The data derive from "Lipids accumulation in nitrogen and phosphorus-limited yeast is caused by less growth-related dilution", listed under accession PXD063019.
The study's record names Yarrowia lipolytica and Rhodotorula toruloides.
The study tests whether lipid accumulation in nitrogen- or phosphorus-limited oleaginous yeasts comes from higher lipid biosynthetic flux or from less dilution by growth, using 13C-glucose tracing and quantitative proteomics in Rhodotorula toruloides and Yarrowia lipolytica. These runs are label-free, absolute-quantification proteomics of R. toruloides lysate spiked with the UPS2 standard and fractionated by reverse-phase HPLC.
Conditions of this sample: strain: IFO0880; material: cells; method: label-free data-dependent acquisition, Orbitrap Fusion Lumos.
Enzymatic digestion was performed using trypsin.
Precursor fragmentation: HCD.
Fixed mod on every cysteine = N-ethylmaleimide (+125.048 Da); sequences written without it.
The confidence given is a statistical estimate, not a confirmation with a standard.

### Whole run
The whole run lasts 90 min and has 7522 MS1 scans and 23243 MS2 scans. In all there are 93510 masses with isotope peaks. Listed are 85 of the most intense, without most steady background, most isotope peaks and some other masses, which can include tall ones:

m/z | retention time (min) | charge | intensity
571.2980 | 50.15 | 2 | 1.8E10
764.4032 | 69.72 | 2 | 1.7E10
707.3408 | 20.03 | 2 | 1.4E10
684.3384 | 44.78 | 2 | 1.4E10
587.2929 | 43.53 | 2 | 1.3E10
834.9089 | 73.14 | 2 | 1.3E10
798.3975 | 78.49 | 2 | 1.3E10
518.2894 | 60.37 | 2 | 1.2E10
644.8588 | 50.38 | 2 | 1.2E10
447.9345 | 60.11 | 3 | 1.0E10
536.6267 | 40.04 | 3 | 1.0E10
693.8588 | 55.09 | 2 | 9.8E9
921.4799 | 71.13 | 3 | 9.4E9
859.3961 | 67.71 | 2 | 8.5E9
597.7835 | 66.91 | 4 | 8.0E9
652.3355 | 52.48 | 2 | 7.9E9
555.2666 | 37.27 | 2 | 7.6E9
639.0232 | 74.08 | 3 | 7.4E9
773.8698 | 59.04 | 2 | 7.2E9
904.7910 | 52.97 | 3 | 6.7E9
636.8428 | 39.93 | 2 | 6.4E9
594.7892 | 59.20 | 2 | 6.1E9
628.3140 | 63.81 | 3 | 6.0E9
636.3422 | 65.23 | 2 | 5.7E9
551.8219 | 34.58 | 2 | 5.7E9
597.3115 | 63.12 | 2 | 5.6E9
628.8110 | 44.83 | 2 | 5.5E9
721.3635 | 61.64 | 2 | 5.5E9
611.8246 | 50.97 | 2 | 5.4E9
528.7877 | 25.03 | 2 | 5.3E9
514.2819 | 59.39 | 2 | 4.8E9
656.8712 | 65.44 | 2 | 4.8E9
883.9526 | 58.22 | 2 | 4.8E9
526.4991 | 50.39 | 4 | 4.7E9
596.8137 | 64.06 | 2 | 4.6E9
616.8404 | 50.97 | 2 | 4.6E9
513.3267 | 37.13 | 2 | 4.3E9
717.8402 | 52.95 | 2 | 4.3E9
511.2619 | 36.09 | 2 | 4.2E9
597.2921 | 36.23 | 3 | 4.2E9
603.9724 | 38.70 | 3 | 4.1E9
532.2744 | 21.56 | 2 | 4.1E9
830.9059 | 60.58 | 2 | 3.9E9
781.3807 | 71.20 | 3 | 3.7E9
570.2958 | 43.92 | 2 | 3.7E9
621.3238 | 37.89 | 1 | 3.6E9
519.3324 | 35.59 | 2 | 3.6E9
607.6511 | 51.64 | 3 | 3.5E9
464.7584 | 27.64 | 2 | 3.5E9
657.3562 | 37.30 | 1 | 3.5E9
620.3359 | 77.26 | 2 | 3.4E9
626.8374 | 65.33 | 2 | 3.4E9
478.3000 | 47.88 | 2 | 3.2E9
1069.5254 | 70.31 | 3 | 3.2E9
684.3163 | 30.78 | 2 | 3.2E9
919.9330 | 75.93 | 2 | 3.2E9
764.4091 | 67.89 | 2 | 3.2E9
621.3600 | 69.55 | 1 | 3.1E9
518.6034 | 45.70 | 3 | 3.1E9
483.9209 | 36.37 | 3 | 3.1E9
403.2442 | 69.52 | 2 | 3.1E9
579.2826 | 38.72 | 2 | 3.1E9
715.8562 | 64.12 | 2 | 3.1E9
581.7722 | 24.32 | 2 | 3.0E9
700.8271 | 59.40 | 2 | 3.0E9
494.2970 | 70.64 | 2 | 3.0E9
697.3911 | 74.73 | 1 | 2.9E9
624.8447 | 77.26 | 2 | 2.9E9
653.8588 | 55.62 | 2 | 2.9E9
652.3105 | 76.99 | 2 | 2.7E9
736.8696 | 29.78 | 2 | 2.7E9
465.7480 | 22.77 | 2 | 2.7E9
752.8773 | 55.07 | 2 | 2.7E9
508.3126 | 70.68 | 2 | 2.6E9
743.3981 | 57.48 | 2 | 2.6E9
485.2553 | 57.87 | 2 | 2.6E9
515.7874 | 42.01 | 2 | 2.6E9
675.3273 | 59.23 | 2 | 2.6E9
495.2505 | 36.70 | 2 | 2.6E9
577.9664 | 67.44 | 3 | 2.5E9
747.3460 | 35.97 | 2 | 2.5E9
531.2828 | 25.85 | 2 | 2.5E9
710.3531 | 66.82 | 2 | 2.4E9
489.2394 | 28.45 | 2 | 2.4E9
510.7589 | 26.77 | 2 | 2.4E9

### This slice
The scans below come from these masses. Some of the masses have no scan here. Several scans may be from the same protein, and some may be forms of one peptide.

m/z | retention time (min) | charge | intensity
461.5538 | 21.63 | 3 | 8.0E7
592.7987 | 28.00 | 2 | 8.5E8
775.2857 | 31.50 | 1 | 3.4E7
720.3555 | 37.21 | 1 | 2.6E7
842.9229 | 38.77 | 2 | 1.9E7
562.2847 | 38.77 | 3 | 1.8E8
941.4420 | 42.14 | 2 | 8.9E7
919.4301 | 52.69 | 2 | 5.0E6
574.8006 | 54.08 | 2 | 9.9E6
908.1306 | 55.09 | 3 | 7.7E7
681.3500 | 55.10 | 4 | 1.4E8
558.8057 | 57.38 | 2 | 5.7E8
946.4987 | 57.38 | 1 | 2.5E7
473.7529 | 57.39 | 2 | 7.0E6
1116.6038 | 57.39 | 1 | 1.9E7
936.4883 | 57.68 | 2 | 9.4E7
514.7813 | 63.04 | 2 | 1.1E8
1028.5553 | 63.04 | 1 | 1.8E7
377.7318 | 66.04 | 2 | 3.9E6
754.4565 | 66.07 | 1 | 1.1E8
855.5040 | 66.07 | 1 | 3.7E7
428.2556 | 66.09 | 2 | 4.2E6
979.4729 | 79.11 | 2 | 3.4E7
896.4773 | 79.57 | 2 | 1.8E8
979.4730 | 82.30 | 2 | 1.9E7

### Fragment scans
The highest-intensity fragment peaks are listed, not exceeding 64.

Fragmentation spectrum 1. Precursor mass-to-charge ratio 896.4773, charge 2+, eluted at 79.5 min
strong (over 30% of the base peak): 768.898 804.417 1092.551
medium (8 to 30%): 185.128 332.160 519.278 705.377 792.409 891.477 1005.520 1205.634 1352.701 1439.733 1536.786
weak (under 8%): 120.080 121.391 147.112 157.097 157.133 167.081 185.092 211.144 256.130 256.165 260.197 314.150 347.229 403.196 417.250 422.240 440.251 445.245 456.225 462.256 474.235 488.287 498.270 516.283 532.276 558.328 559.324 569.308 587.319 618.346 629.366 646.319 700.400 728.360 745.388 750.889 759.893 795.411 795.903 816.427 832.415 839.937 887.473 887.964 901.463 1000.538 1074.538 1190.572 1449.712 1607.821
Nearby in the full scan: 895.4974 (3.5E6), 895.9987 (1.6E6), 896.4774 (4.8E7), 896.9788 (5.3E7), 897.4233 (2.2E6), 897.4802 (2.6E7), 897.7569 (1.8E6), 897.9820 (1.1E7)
Peptide: IAAPSFLSNVSSVGDSLK (99%)
Assignments:
147.112,y1+
260.197,y2+
347.229,y3+
462.256,y4+
519.278,y5+
618.346,y6+
705.377,y7+
792.409,y8+
891.477,y9+
1005.520,y10+
1092.551,y11+
1205.634,y12+
1352.701,y13+
1439.733,y14+
1536.786,y15+
768.898,y15++
1607.821,y16+
804.417,y16++
839.937,y17++
185.128,b2+
256.165,b3+
440.251,b5+
587.319,b6+
700.400,b7+
1000.538,b10+
1074.538,y11-H2O+
759.893,y15-H2O++
795.411,y16-H2O++
795.903,y16-NH3++
422.240,b5-H2O+
569.308,b6-H2O+
157.133,a2+
559.324,a6+
887.473,precursor-H2O++
887.964,precursor-NH3++
157.097,int(VG)
167.081,int(PS-H2O)
185.092,int(PS)
256.130,int(APS)
314.150,int(PSF-H2O)
332.160,int(PSF)
403.196,int(APSF)
445.245,int(PSFL)
532.276,int(PSFLS)
646.319,int(PSFLSN)
120.080,F immonium

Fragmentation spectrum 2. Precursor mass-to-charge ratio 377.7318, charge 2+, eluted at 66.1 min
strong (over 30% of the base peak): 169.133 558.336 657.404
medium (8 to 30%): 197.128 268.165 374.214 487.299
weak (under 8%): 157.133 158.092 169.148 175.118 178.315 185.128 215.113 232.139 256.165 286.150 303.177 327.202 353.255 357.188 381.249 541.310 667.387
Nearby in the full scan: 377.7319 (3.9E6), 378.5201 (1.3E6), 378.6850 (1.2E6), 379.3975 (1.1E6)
Peptide: PVAIAAGR (99%)
Assignments:
175.118,y1+
232.139,y2+
303.177,y3+
374.214,y4+
487.299,y5+
558.336,y6+
657.404,y7+
197.128,b2+
268.165,b3+
381.249,b4+
158.092,y1-NH3+
215.113,y2-NH3+
286.150,y3-NH3+
357.188,y4-NH3+
541.310,y6-NH3+
169.133,a2+
353.255,a4+
157.133,int(AI-CO)
185.128,int(AI)
256.165,int(AIA)
327.202,int(AIAA)

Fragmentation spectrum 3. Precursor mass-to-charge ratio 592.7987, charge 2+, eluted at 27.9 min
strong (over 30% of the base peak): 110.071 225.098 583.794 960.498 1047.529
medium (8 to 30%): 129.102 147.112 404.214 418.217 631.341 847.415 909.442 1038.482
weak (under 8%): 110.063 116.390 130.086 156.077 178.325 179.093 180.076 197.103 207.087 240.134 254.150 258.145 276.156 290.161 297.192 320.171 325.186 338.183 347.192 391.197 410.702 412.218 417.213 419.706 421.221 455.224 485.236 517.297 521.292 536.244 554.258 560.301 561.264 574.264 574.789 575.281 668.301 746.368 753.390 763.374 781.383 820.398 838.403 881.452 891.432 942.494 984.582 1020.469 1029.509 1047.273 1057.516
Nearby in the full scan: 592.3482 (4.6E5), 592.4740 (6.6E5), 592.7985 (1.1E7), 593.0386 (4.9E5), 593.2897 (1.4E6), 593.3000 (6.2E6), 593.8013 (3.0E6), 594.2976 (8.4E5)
Peptide: HSLTDNIGAEK (99%)
Assignments:
147.112,y1+
276.156,y2+
347.192,y3+
404.214,y4+
517.297,y5+
631.341,y6+
746.368,y7+
847.415,y8+
960.498,y9+
1047.529,y10+
225.098,b2+
338.183,b3+
554.258,b5+
668.301,b6+
781.383,b7+
391.197,b7++
838.403,b8+
419.706,b8++
909.442,b9+
455.224,b9++
1038.482,b10+
129.102,y1-H2O+
130.086,y1-NH3+
258.145,y2-H2O+
942.494,y9-H2O+
207.087,b2-H2O+
320.171,b3-H2O+
421.221,b4-H2O+
536.244,b5-H2O+
763.374,b7-H2O+
820.398,b8-H2O+
410.702,b8-H2O++
891.432,b9-H2O+
1020.469,b10-H2O+
197.103,a2+
753.390,a7+
881.452,a9+
583.794,precursor-H2O++
110.071,H immonium

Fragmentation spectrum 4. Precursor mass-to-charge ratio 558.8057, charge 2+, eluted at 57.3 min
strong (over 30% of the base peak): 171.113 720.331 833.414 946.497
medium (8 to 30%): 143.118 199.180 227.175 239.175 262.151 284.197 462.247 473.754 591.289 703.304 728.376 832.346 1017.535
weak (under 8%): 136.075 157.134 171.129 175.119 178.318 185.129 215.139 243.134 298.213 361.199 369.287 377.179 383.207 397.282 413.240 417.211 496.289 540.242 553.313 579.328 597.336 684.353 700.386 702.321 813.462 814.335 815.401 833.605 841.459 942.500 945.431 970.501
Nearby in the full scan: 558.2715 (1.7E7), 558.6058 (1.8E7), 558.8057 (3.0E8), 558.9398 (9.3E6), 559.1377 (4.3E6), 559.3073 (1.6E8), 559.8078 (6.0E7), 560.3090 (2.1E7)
Peptide: VAIIEETWR (99%)
Assignments:
175.119,y1+
361.199,y2+
462.247,y3+
591.289,y4+
720.331,y5+
833.414,y6+
417.211,y6++
946.497,y7+
473.754,y7++
1017.535,y8+
171.113,b2+
284.197,b3+
397.282,b4+
942.500,b8+
702.321,y5-H2O+
703.304,y5-NH3+
815.401,y6-H2O+
143.118,a2+
369.287,a4+
157.134,int(AI-CO)
185.129,int(AI)
199.180,int(II-CO)
215.139,int(IE-CO)
227.175,int(II)
243.134,int(IE)
298.213,int(AII)

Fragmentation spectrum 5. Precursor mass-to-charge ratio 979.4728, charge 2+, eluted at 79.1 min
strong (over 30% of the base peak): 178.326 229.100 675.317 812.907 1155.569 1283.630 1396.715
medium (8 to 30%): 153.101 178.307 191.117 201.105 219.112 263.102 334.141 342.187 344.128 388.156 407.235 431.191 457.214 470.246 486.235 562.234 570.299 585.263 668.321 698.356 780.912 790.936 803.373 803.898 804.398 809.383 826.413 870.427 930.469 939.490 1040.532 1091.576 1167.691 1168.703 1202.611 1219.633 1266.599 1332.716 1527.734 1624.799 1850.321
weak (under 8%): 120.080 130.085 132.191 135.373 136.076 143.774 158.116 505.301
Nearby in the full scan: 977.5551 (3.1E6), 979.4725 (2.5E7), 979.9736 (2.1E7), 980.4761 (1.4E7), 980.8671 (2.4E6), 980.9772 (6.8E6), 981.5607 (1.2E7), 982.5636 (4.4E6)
Peptide: AFDPMLQDTLQQYM(+15.99)IK (99%)
Assignments:
407.235,y3+
570.299,y4+
698.356,y5+
826.413,y6+
939.490,y7+
1040.532,y8+
1155.569,y9+
1283.630,y10+
1396.715,y11+
1527.734,y12+
1624.799,y13+
812.907,y13++
870.427,y14++
219.112,b2+
334.141,b3+
431.191,b4+
562.234,b5+
675.317,b6+
803.373,b7+
130.085,y1-NH3+
809.383,y6-NH3+
1091.576,y9-CH4SO+
1219.633,y10-CH4SO+
1266.599,y10-NH3+
1332.716,y11-CH4SO+
780.912,y13-CH4SO++
803.898,y13-H2O++
804.398,y13-NH3++
201.105,b2-H2O+
191.117,a2+
229.100,int(PM)
263.102,int(FD)
342.187,int(PML)
344.128,int(DPM)
457.214,int(DPML)
470.246,int(PMLQ)
120.080,F immonium
136.076,Y immonium

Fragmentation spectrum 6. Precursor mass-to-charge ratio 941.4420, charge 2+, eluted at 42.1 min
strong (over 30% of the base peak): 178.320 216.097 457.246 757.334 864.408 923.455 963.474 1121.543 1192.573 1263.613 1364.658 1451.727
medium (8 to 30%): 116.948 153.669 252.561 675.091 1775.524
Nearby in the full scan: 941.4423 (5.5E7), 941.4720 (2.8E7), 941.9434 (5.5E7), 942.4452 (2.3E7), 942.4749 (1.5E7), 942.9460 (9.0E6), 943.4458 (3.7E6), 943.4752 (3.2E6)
Peptide: SAGAGSSTAASAVGEDLTSSR (90%)
Assignments:
864.408,y8+
963.474,y9+
1121.543,y11+
1192.573,y12+
1263.613,y13+
1364.658,y14+
216.097,b3+

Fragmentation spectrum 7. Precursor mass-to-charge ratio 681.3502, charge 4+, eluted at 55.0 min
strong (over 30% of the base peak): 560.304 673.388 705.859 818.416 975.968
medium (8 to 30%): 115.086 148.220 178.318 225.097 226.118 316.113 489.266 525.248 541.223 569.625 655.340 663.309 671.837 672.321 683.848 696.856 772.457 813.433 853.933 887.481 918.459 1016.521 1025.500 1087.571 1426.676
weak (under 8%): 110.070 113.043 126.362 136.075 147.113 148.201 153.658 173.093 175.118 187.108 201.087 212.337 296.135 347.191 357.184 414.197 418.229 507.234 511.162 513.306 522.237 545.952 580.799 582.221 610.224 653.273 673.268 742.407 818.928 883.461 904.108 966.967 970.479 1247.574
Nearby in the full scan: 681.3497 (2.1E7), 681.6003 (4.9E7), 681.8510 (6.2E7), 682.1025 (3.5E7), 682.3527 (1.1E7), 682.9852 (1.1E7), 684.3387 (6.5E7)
Peptide: SHAQTPGLTRPYTPQAEDVIAAAAEK (99%)
Assignments:
147.113,y1+
347.191,y3+
418.229,y4+
489.266,y5+
560.304,y6+
673.388,y7+
772.457,y8+
887.481,y9+
1016.521,y10+
1087.571,y11+
225.097,b2+
296.135,b3+
655.340,b12++
705.859,b13++
818.416,b15++
853.933,b16++
569.625,b16+++
918.459,b17++
975.968,b18++
1025.500,b19++
507.234,b5-H2O+
696.856,b13-H2O++
966.967,b18-H2O++
173.093,int(AE-CO)
201.087,int(AE)
226.118,int(PQ)
316.113,int(AED)
541.223,int(PQAED)
110.070,H immonium
136.075,Y immonium

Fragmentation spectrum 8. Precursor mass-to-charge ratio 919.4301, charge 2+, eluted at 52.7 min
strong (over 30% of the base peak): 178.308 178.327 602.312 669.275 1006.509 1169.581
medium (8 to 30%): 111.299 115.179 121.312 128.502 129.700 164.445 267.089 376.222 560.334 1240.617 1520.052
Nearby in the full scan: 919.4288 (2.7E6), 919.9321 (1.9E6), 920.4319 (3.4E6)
Peptide: M(+15.99)HQANAYGFTVPEGATK (90%)
Assignments:
602.312,y6+
1006.509,y10+
1169.581,y11+
1240.617,y12+
669.275,b6+
267.089,b2-H2O+

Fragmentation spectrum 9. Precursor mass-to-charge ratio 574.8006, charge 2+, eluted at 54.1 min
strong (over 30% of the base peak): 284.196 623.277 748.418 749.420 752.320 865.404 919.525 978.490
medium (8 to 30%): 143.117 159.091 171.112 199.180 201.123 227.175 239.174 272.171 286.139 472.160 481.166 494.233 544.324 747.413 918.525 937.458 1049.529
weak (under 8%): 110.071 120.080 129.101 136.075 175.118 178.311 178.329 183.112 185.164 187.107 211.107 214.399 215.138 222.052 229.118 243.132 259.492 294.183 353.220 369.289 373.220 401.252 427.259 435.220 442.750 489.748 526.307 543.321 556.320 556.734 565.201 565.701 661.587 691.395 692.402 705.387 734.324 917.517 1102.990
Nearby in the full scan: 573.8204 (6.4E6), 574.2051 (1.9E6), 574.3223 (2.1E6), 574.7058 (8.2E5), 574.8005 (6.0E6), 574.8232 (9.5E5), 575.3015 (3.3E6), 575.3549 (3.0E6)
Relative to scan 4, the neutral mass is about 31.99 Da heavier. Shared peaks include that scan's b2+, b3+ and y1+. Shifted by that mass: scan 4's y3+ to 494.233, y4+ to 623.277, y5+ to 752.320, y6+ to 865.404, y7+ to 978.490.
Peptide: VAIIEETW(+31.99)R (90%)
Assignments:
175.118,y1+
494.233,y3+
623.277,y4+
752.320,y5+
865.404,y6+
978.490,y7+
489.748,y7++
1049.529,y8+
171.112,b2+
284.196,b3+
143.117,a2+
199.180,int(II-CO)
215.138,int(IE-CO)
227.175,int(II)
243.132,int(IE)
159.091,W immonium

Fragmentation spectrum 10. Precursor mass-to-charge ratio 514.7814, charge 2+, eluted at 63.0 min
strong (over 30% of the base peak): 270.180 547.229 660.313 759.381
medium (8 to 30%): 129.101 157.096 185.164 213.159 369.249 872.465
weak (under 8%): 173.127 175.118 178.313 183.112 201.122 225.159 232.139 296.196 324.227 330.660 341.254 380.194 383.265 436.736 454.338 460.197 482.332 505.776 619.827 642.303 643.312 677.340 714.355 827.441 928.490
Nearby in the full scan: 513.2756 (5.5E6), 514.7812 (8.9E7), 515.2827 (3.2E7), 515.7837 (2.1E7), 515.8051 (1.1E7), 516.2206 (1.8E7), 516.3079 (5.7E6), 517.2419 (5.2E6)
Peptide: GVLVLSCGR (99%)
Assignments:
175.118,y1+
232.139,y2+
460.197,y3+
547.229,y4+
660.313,y5+
330.660,y5++
759.381,y6+
380.194,y6++
872.465,y7+
436.736,y7++
157.096,b2+
270.180,b3+
369.249,b4+
482.332,b5+
642.303,y5-H2O+
129.101,a2+
341.254,a4+
454.338,a5+
505.776,precursor-H2O++
173.127,int(LS-CO)
183.112,int(LS-H2O)
185.164,int(VL-CO)
201.122,int(LS)
213.159,int(VL)

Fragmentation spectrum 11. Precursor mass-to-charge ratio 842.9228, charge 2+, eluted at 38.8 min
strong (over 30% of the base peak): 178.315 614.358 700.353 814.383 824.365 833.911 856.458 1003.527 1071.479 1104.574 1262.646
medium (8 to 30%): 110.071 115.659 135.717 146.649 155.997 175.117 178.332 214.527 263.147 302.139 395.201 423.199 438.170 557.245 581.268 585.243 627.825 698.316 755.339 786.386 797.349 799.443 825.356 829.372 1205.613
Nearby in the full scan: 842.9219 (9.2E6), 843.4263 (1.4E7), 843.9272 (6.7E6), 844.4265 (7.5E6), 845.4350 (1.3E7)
Peptide: LGDHGTTFGGQPLQTR (99%)
Assignments:
175.117,y1+
614.358,y5+
799.443,y7+
856.458,y8+
1003.527,y9+
1104.574,y10+
1205.613,y11+
1262.646,y12+
700.353,y13++
786.386,y15++
423.199,b4+
581.268,b6+
829.372,b8+
1071.479,b11+
395.201,a4+
833.911,precursor-H2O++
110.071,H immonium

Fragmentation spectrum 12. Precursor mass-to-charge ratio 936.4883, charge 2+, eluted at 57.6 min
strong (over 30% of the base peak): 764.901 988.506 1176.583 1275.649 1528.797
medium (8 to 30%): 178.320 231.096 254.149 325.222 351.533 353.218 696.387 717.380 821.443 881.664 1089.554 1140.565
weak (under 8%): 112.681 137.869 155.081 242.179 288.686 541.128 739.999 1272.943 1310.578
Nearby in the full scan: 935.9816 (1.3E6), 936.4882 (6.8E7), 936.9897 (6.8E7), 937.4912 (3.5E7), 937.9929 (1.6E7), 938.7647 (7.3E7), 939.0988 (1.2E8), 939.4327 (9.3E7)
Peptide: TEIPGVVSTPSSPASSLSR (90%)
Assignments:
717.380,y7+
988.506,y10+
1089.554,y11+
1176.583,y12+
1275.649,y13+
1528.797,y16+
764.901,y16++
821.443,y17++
231.096,b2+
696.387,b7+
155.081,int(PG)
254.149,int(PGV)
353.218,int(PGVV)

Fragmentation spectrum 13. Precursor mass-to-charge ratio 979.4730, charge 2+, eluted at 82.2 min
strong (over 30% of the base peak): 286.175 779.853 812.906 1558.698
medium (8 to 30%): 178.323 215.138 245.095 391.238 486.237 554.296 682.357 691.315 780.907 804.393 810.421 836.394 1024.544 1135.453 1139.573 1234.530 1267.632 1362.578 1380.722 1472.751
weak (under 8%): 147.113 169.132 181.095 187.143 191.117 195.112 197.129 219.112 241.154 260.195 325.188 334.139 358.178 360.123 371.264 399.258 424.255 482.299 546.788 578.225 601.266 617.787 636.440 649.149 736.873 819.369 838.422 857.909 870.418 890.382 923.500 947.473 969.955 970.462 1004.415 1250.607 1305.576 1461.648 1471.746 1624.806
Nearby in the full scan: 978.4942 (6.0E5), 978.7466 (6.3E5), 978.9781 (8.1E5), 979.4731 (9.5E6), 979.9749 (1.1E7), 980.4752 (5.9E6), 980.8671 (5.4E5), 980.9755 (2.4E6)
Same precursor as scan 5, but 3 min later. A modification may sit on another residue here, which would move the fragments between the two sites. The peaks in common include that scan's b2+, b3+, y13+, y13++ and y14++.
Peptide: AFDPM(+15.99)LQDTLQQYMIK (99%)
Assignments:
147.113,y1+
260.195,y2+
391.238,y3+
554.296,y4+
682.357,y5+
810.421,y6+
923.500,y7+
1024.544,y8+
1139.573,y9+
1267.632,y10+
1380.722,y11+
1624.806,y13+
812.906,y13++
870.418,y14++
219.112,b2+
334.139,b3+
578.225,b5+
691.315,b6+
819.369,b7+
1250.607,y10-NH3+
780.907,y13-CH4SO++
804.393,y13-NH3++
838.422,y14-CH4SO++
191.117,a2+
947.473,precursor-CH4SO++
970.462,precursor-H2O++
187.143,int(TL-CO)
197.129,int(TL-H2O)
215.138,int(TL)
245.095,int(PM(+15.99))
358.178,int(PM(+15.99)L)
360.123,int(DPM(+15.99))
486.237,int(PM(+15.99)LQ)
601.266,int(PM(+15.99)LQD)

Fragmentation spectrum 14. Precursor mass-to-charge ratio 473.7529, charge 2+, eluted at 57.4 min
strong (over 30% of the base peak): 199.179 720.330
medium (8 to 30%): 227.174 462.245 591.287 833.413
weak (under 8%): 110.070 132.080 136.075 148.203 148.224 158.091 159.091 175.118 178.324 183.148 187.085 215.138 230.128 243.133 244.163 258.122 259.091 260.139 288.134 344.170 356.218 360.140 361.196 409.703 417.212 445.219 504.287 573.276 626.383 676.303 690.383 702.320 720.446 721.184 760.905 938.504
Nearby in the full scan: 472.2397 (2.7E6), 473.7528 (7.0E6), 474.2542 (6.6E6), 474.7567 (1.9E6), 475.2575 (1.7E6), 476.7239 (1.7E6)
Against scan 4, the neutral mass is about 170.11 Da lighter. The two peak together, so the shorter may have broken off the longer in the ion source. The peaks in common include that scan's y1+, y2+, y3+, y4+, y5+, y6+ and y6++. Moved by the same mass: that scan's b4+ to 227.174 (b2+ here).
Peptide: IIEETWR (99%)
Assignments:
175.118,y1+
361.196,y2+
462.245,y3+
591.287,y4+
720.330,y5+
833.413,y6+
417.212,y6++
227.174,b2+
356.218,b3+
158.091,y1-NH3+
344.170,y2-NH3+
445.219,y3-NH3+
573.276,y4-H2O+
702.320,y5-H2O+
199.179,a2+
215.138,int(IE-CO)
243.133,int(IE)
259.091,int(EE)
260.139,int(TW-CO)
288.134,int(TW)
360.140,int(EET)
159.091,W immonium

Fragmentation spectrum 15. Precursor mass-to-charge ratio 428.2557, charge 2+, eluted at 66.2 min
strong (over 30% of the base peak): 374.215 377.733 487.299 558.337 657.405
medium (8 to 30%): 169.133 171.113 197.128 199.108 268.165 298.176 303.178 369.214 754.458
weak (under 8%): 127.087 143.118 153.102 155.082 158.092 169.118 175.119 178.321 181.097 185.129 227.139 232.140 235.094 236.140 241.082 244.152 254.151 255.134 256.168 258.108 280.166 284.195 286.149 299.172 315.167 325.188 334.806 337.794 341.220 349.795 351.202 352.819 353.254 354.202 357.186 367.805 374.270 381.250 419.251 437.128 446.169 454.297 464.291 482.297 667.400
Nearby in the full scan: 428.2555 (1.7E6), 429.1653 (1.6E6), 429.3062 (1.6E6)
Compared with scan 2, this peptide measures about 101.05 Da heavier. Recurring here: that scan's y1+, y2+, y3+, y4+, y5+, y6+ and y7+. Shifted by that mass: that scan's b2+ to 298.176 (b3+ here), b3+ to 369.214 (b4+ here), b4+ to 482.297 (b5+ here).
Peptide: TPVAIAAGR (99%)
Assignments:
175.119,y1+
232.140,y2+
303.178,y3+
374.215,y4+
487.299,y5+
244.152,y5++
558.337,y6+
657.405,y7+
754.458,y8+
377.733,y8++
199.108,b2+
298.176,b3+
369.214,b4+
482.297,b5+
158.092,y1-NH3+
286.149,y3-NH3+
357.186,y4-NH3+
181.097,b2-H2O+
280.166,b3-H2O+
351.202,b4-H2O+
464.291,b5-H2O+
171.113,a2+
341.220,a4+
419.251,precursor-H2O++
169.133,int(PV-CO)
185.129,int(AI)
197.128,int(PV)
256.168,int(AIA)
268.165,int(PVA)
284.195,int(VAI)
381.250,int(PVAI)

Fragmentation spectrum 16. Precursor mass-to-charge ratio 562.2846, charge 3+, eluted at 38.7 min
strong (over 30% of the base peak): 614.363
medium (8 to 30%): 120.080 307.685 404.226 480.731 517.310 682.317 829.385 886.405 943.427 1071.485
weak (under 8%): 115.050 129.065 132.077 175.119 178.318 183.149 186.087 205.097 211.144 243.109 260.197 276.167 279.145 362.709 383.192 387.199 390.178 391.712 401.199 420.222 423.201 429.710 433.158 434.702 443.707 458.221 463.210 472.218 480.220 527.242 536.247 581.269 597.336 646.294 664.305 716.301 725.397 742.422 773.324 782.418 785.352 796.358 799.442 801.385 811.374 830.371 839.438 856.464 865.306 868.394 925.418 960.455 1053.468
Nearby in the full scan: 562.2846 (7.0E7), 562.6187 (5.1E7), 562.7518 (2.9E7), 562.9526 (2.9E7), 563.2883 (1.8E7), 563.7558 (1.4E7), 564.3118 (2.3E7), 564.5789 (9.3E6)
The same neutral mass as scan 11, in a different charge state and at about the same time. Recurring here: scan 11's b4+, b6+, b8+, b11+, y1+, y5+, y7+ and y8+.
Peptide: LGDHGTTFGGQPLQTR (99%)
Assignments:
175.119,y1+
276.167,y2+
404.226,y3+
517.310,y4+
614.363,y5+
307.685,y5++
742.422,y6+
799.442,y7+
856.464,y8+
423.201,b4+
480.220,b5+
581.269,b6+
682.317,b7+
829.385,b8+
886.405,b9+
443.707,b9++
943.427,b10+
472.218,b10++
1071.485,b11+
536.247,b11++
387.199,y3-NH3+
597.336,y5-NH3+
725.397,y6-NH3+
362.709,y6-H2O++
782.418,y7-NH3+
391.712,y7-NH3++
839.438,y8-NH3+
420.222,y8-NH3++
664.305,b7-H2O+
811.374,b8-H2O+
868.394,b9-H2O+
434.702,b9-H2O++
925.418,b10-H2O+
463.210,b10-H2O++
1053.468,b11-H2O+
527.242,b11-H2O++
801.385,a8+
115.050,int(GG)
183.149,int(PL-CO)
186.087,int(GQ)
205.097,int(FG)
211.144,int(PL)
243.109,int(GGQ)
390.178,int(FGGQ)
120.080,F immonium

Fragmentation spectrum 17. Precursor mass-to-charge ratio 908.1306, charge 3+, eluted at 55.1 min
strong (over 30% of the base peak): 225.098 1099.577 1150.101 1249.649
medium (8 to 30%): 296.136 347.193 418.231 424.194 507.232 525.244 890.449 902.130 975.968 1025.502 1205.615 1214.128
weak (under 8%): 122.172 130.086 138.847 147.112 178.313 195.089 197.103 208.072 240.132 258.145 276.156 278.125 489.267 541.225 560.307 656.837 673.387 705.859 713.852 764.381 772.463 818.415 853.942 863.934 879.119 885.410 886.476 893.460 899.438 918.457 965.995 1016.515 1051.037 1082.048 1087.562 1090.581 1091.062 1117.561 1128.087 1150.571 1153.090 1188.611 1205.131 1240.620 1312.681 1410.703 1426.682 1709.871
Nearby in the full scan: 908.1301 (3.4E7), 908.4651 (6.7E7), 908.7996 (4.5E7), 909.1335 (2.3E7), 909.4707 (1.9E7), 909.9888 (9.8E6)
Same neutral mass as scan 7, in a different charge state and at about the same time. The peaks in common include scan 7's y3+, y4+, y5+, y6+, y7+, y8+, y10+ and y11+.
Peptide: SHAQTPGLTRPYTPQAEDVIAAAAEK (99%)
Assignments:
147.112,y1+
276.156,y2+
347.193,y3+
418.231,y4+
489.267,y5+
560.307,y6+
673.387,y7+
772.463,y8+
1016.515,y10+
1087.562,y11+
1312.681,y13+
656.837,y13++
965.995,y18++
1051.037,y20++
1099.577,y21++
1150.101,y22++
1214.128,y23++
1249.649,y24++
879.119,y25+++
225.098,b2+
296.136,b3+
424.194,b4+
525.244,b5+
893.460,b9+
1410.703,b13+
705.859,b13++
818.415,b15++
853.942,b16++
918.457,b17++
975.968,b18++
1025.502,b19++
1082.048,b20++
1117.561,b21++
1153.090,b22++
1188.611,b23++
130.086,y1-NH3+
258.145,y2-H2O+
1090.581,y21-H2O++
1091.062,y21-NH3++
1205.131,y23-H2O++
1205.615,y23-NH3++
278.125,b3-H2O+
507.232,b5-H2O+
197.103,a2+
902.130,precursor-H2O+++
541.225,int(PQAED)

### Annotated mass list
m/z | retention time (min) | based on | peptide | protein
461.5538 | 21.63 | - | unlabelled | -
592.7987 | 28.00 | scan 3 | HSLTDNIGAEK | Glutathione reductase (A0A2T0A7E1)
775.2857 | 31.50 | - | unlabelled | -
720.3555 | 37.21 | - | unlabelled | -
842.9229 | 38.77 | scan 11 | LGDHGTTFGGQPLQTR | acetylornithine transaminase (A0A2T0A927)
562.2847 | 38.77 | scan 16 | LGDHGTTFGGQPLQTR | acetylornithine transaminase (A0A2T0A927)
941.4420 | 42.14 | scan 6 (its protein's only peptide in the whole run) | SAGAGSSTAASAVGEDLTSSR | BY PROTMAP: gi|342319386|gb|EGU11335.1| Cytoplasmic dynein intermediate chain [Rhodotorula glutinis ATCC 204091] (A0A0K3CBG0) (rests on one peptide)
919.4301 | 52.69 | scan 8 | M(+15.99)HQANAYGFTVPEGATK | Glutathione reductase (A0A2T0A7E1)
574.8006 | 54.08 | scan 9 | VAIIEETW(+31.99)R | Glutathione reductase (A0A2T0A7E1)
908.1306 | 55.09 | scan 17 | SHAQTPGLTRPYTPQAEDVIAAAAEK | RHTO0S28e00496g1_1 (A0A061BHU1)
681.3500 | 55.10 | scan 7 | SHAQTPGLTRPYTPQAEDVIAAAAEK | RHTO0S28e00496g1_1 (A0A061BHU1)
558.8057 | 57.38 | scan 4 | VAIIEETWR | Glutathione reductase (A0A2T0A7E1)
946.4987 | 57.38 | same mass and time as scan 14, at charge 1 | IIEETWR | Glutathione reductase (A0A2T0A7E1)
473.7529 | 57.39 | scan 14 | IIEETWR | Glutathione reductase (A0A2T0A7E1)
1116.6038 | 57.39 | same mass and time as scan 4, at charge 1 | VAIIEETWR | Glutathione reductase (A0A2T0A7E1)
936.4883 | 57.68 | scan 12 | TEIPGVVSTPSSPASSLSR | RHTO0S28e00496g1_1 (A0A061BHU1)
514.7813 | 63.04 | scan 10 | GVLVLSCGR | acetylornithine transaminase (A0A2T0A927)
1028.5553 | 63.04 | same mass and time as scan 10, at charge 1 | GVLVLSCGR | acetylornithine transaminase (A0A2T0A927)
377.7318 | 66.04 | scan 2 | PVAIAAGR | Glutathione reductase (A0A2T0A7E1)
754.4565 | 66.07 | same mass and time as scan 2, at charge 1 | PVAIAAGR | Glutathione reductase (A0A2T0A7E1)
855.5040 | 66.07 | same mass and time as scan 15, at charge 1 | TPVAIAAGR | Glutathione reductase (A0A2T0A7E1)
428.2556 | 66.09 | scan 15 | TPVAIAAGR | Glutathione reductase (A0A2T0A7E1)
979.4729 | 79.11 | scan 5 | AFDPMLQDTLQQYM(+15.99)IK | Glutathione reductase (A0A2T0A7E1)
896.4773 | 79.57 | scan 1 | IAAPSFLSNVSSVGDSLK | acetylornithine transaminase (A0A2T0A927)
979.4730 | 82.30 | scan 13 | AFDPM(+15.99)LQDTLQQYMIK | Glutathione reductase (A0A2T0A7E1)

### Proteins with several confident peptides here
- Scans 1, 10, 11 and 16: 3 peptides of acetylornithine transaminase (AAT19DRAFT_14878, A0A2T0A927). These scans cover residues 368-383, 392-409 and 455-463 of its 500 residues.
- Scans 2, 3, 4, 5, 8, 9, 13, 14 and 15: 7 peptides of Glutathione reductase (AAT19DRAFT_15482, A0A2T0A7E1). These scans cover residues 44-52, 78-94, 236-251, 302-312 and 349-357 of its 490 residues.
- Scans 7, 12 and 17: 2 peptides of RHTO0S28e00496g1_1 (RHTO0S_28e00496g, A0A061BHU1). These scans cover residues 74-99 and 210-228 of its 252 residues.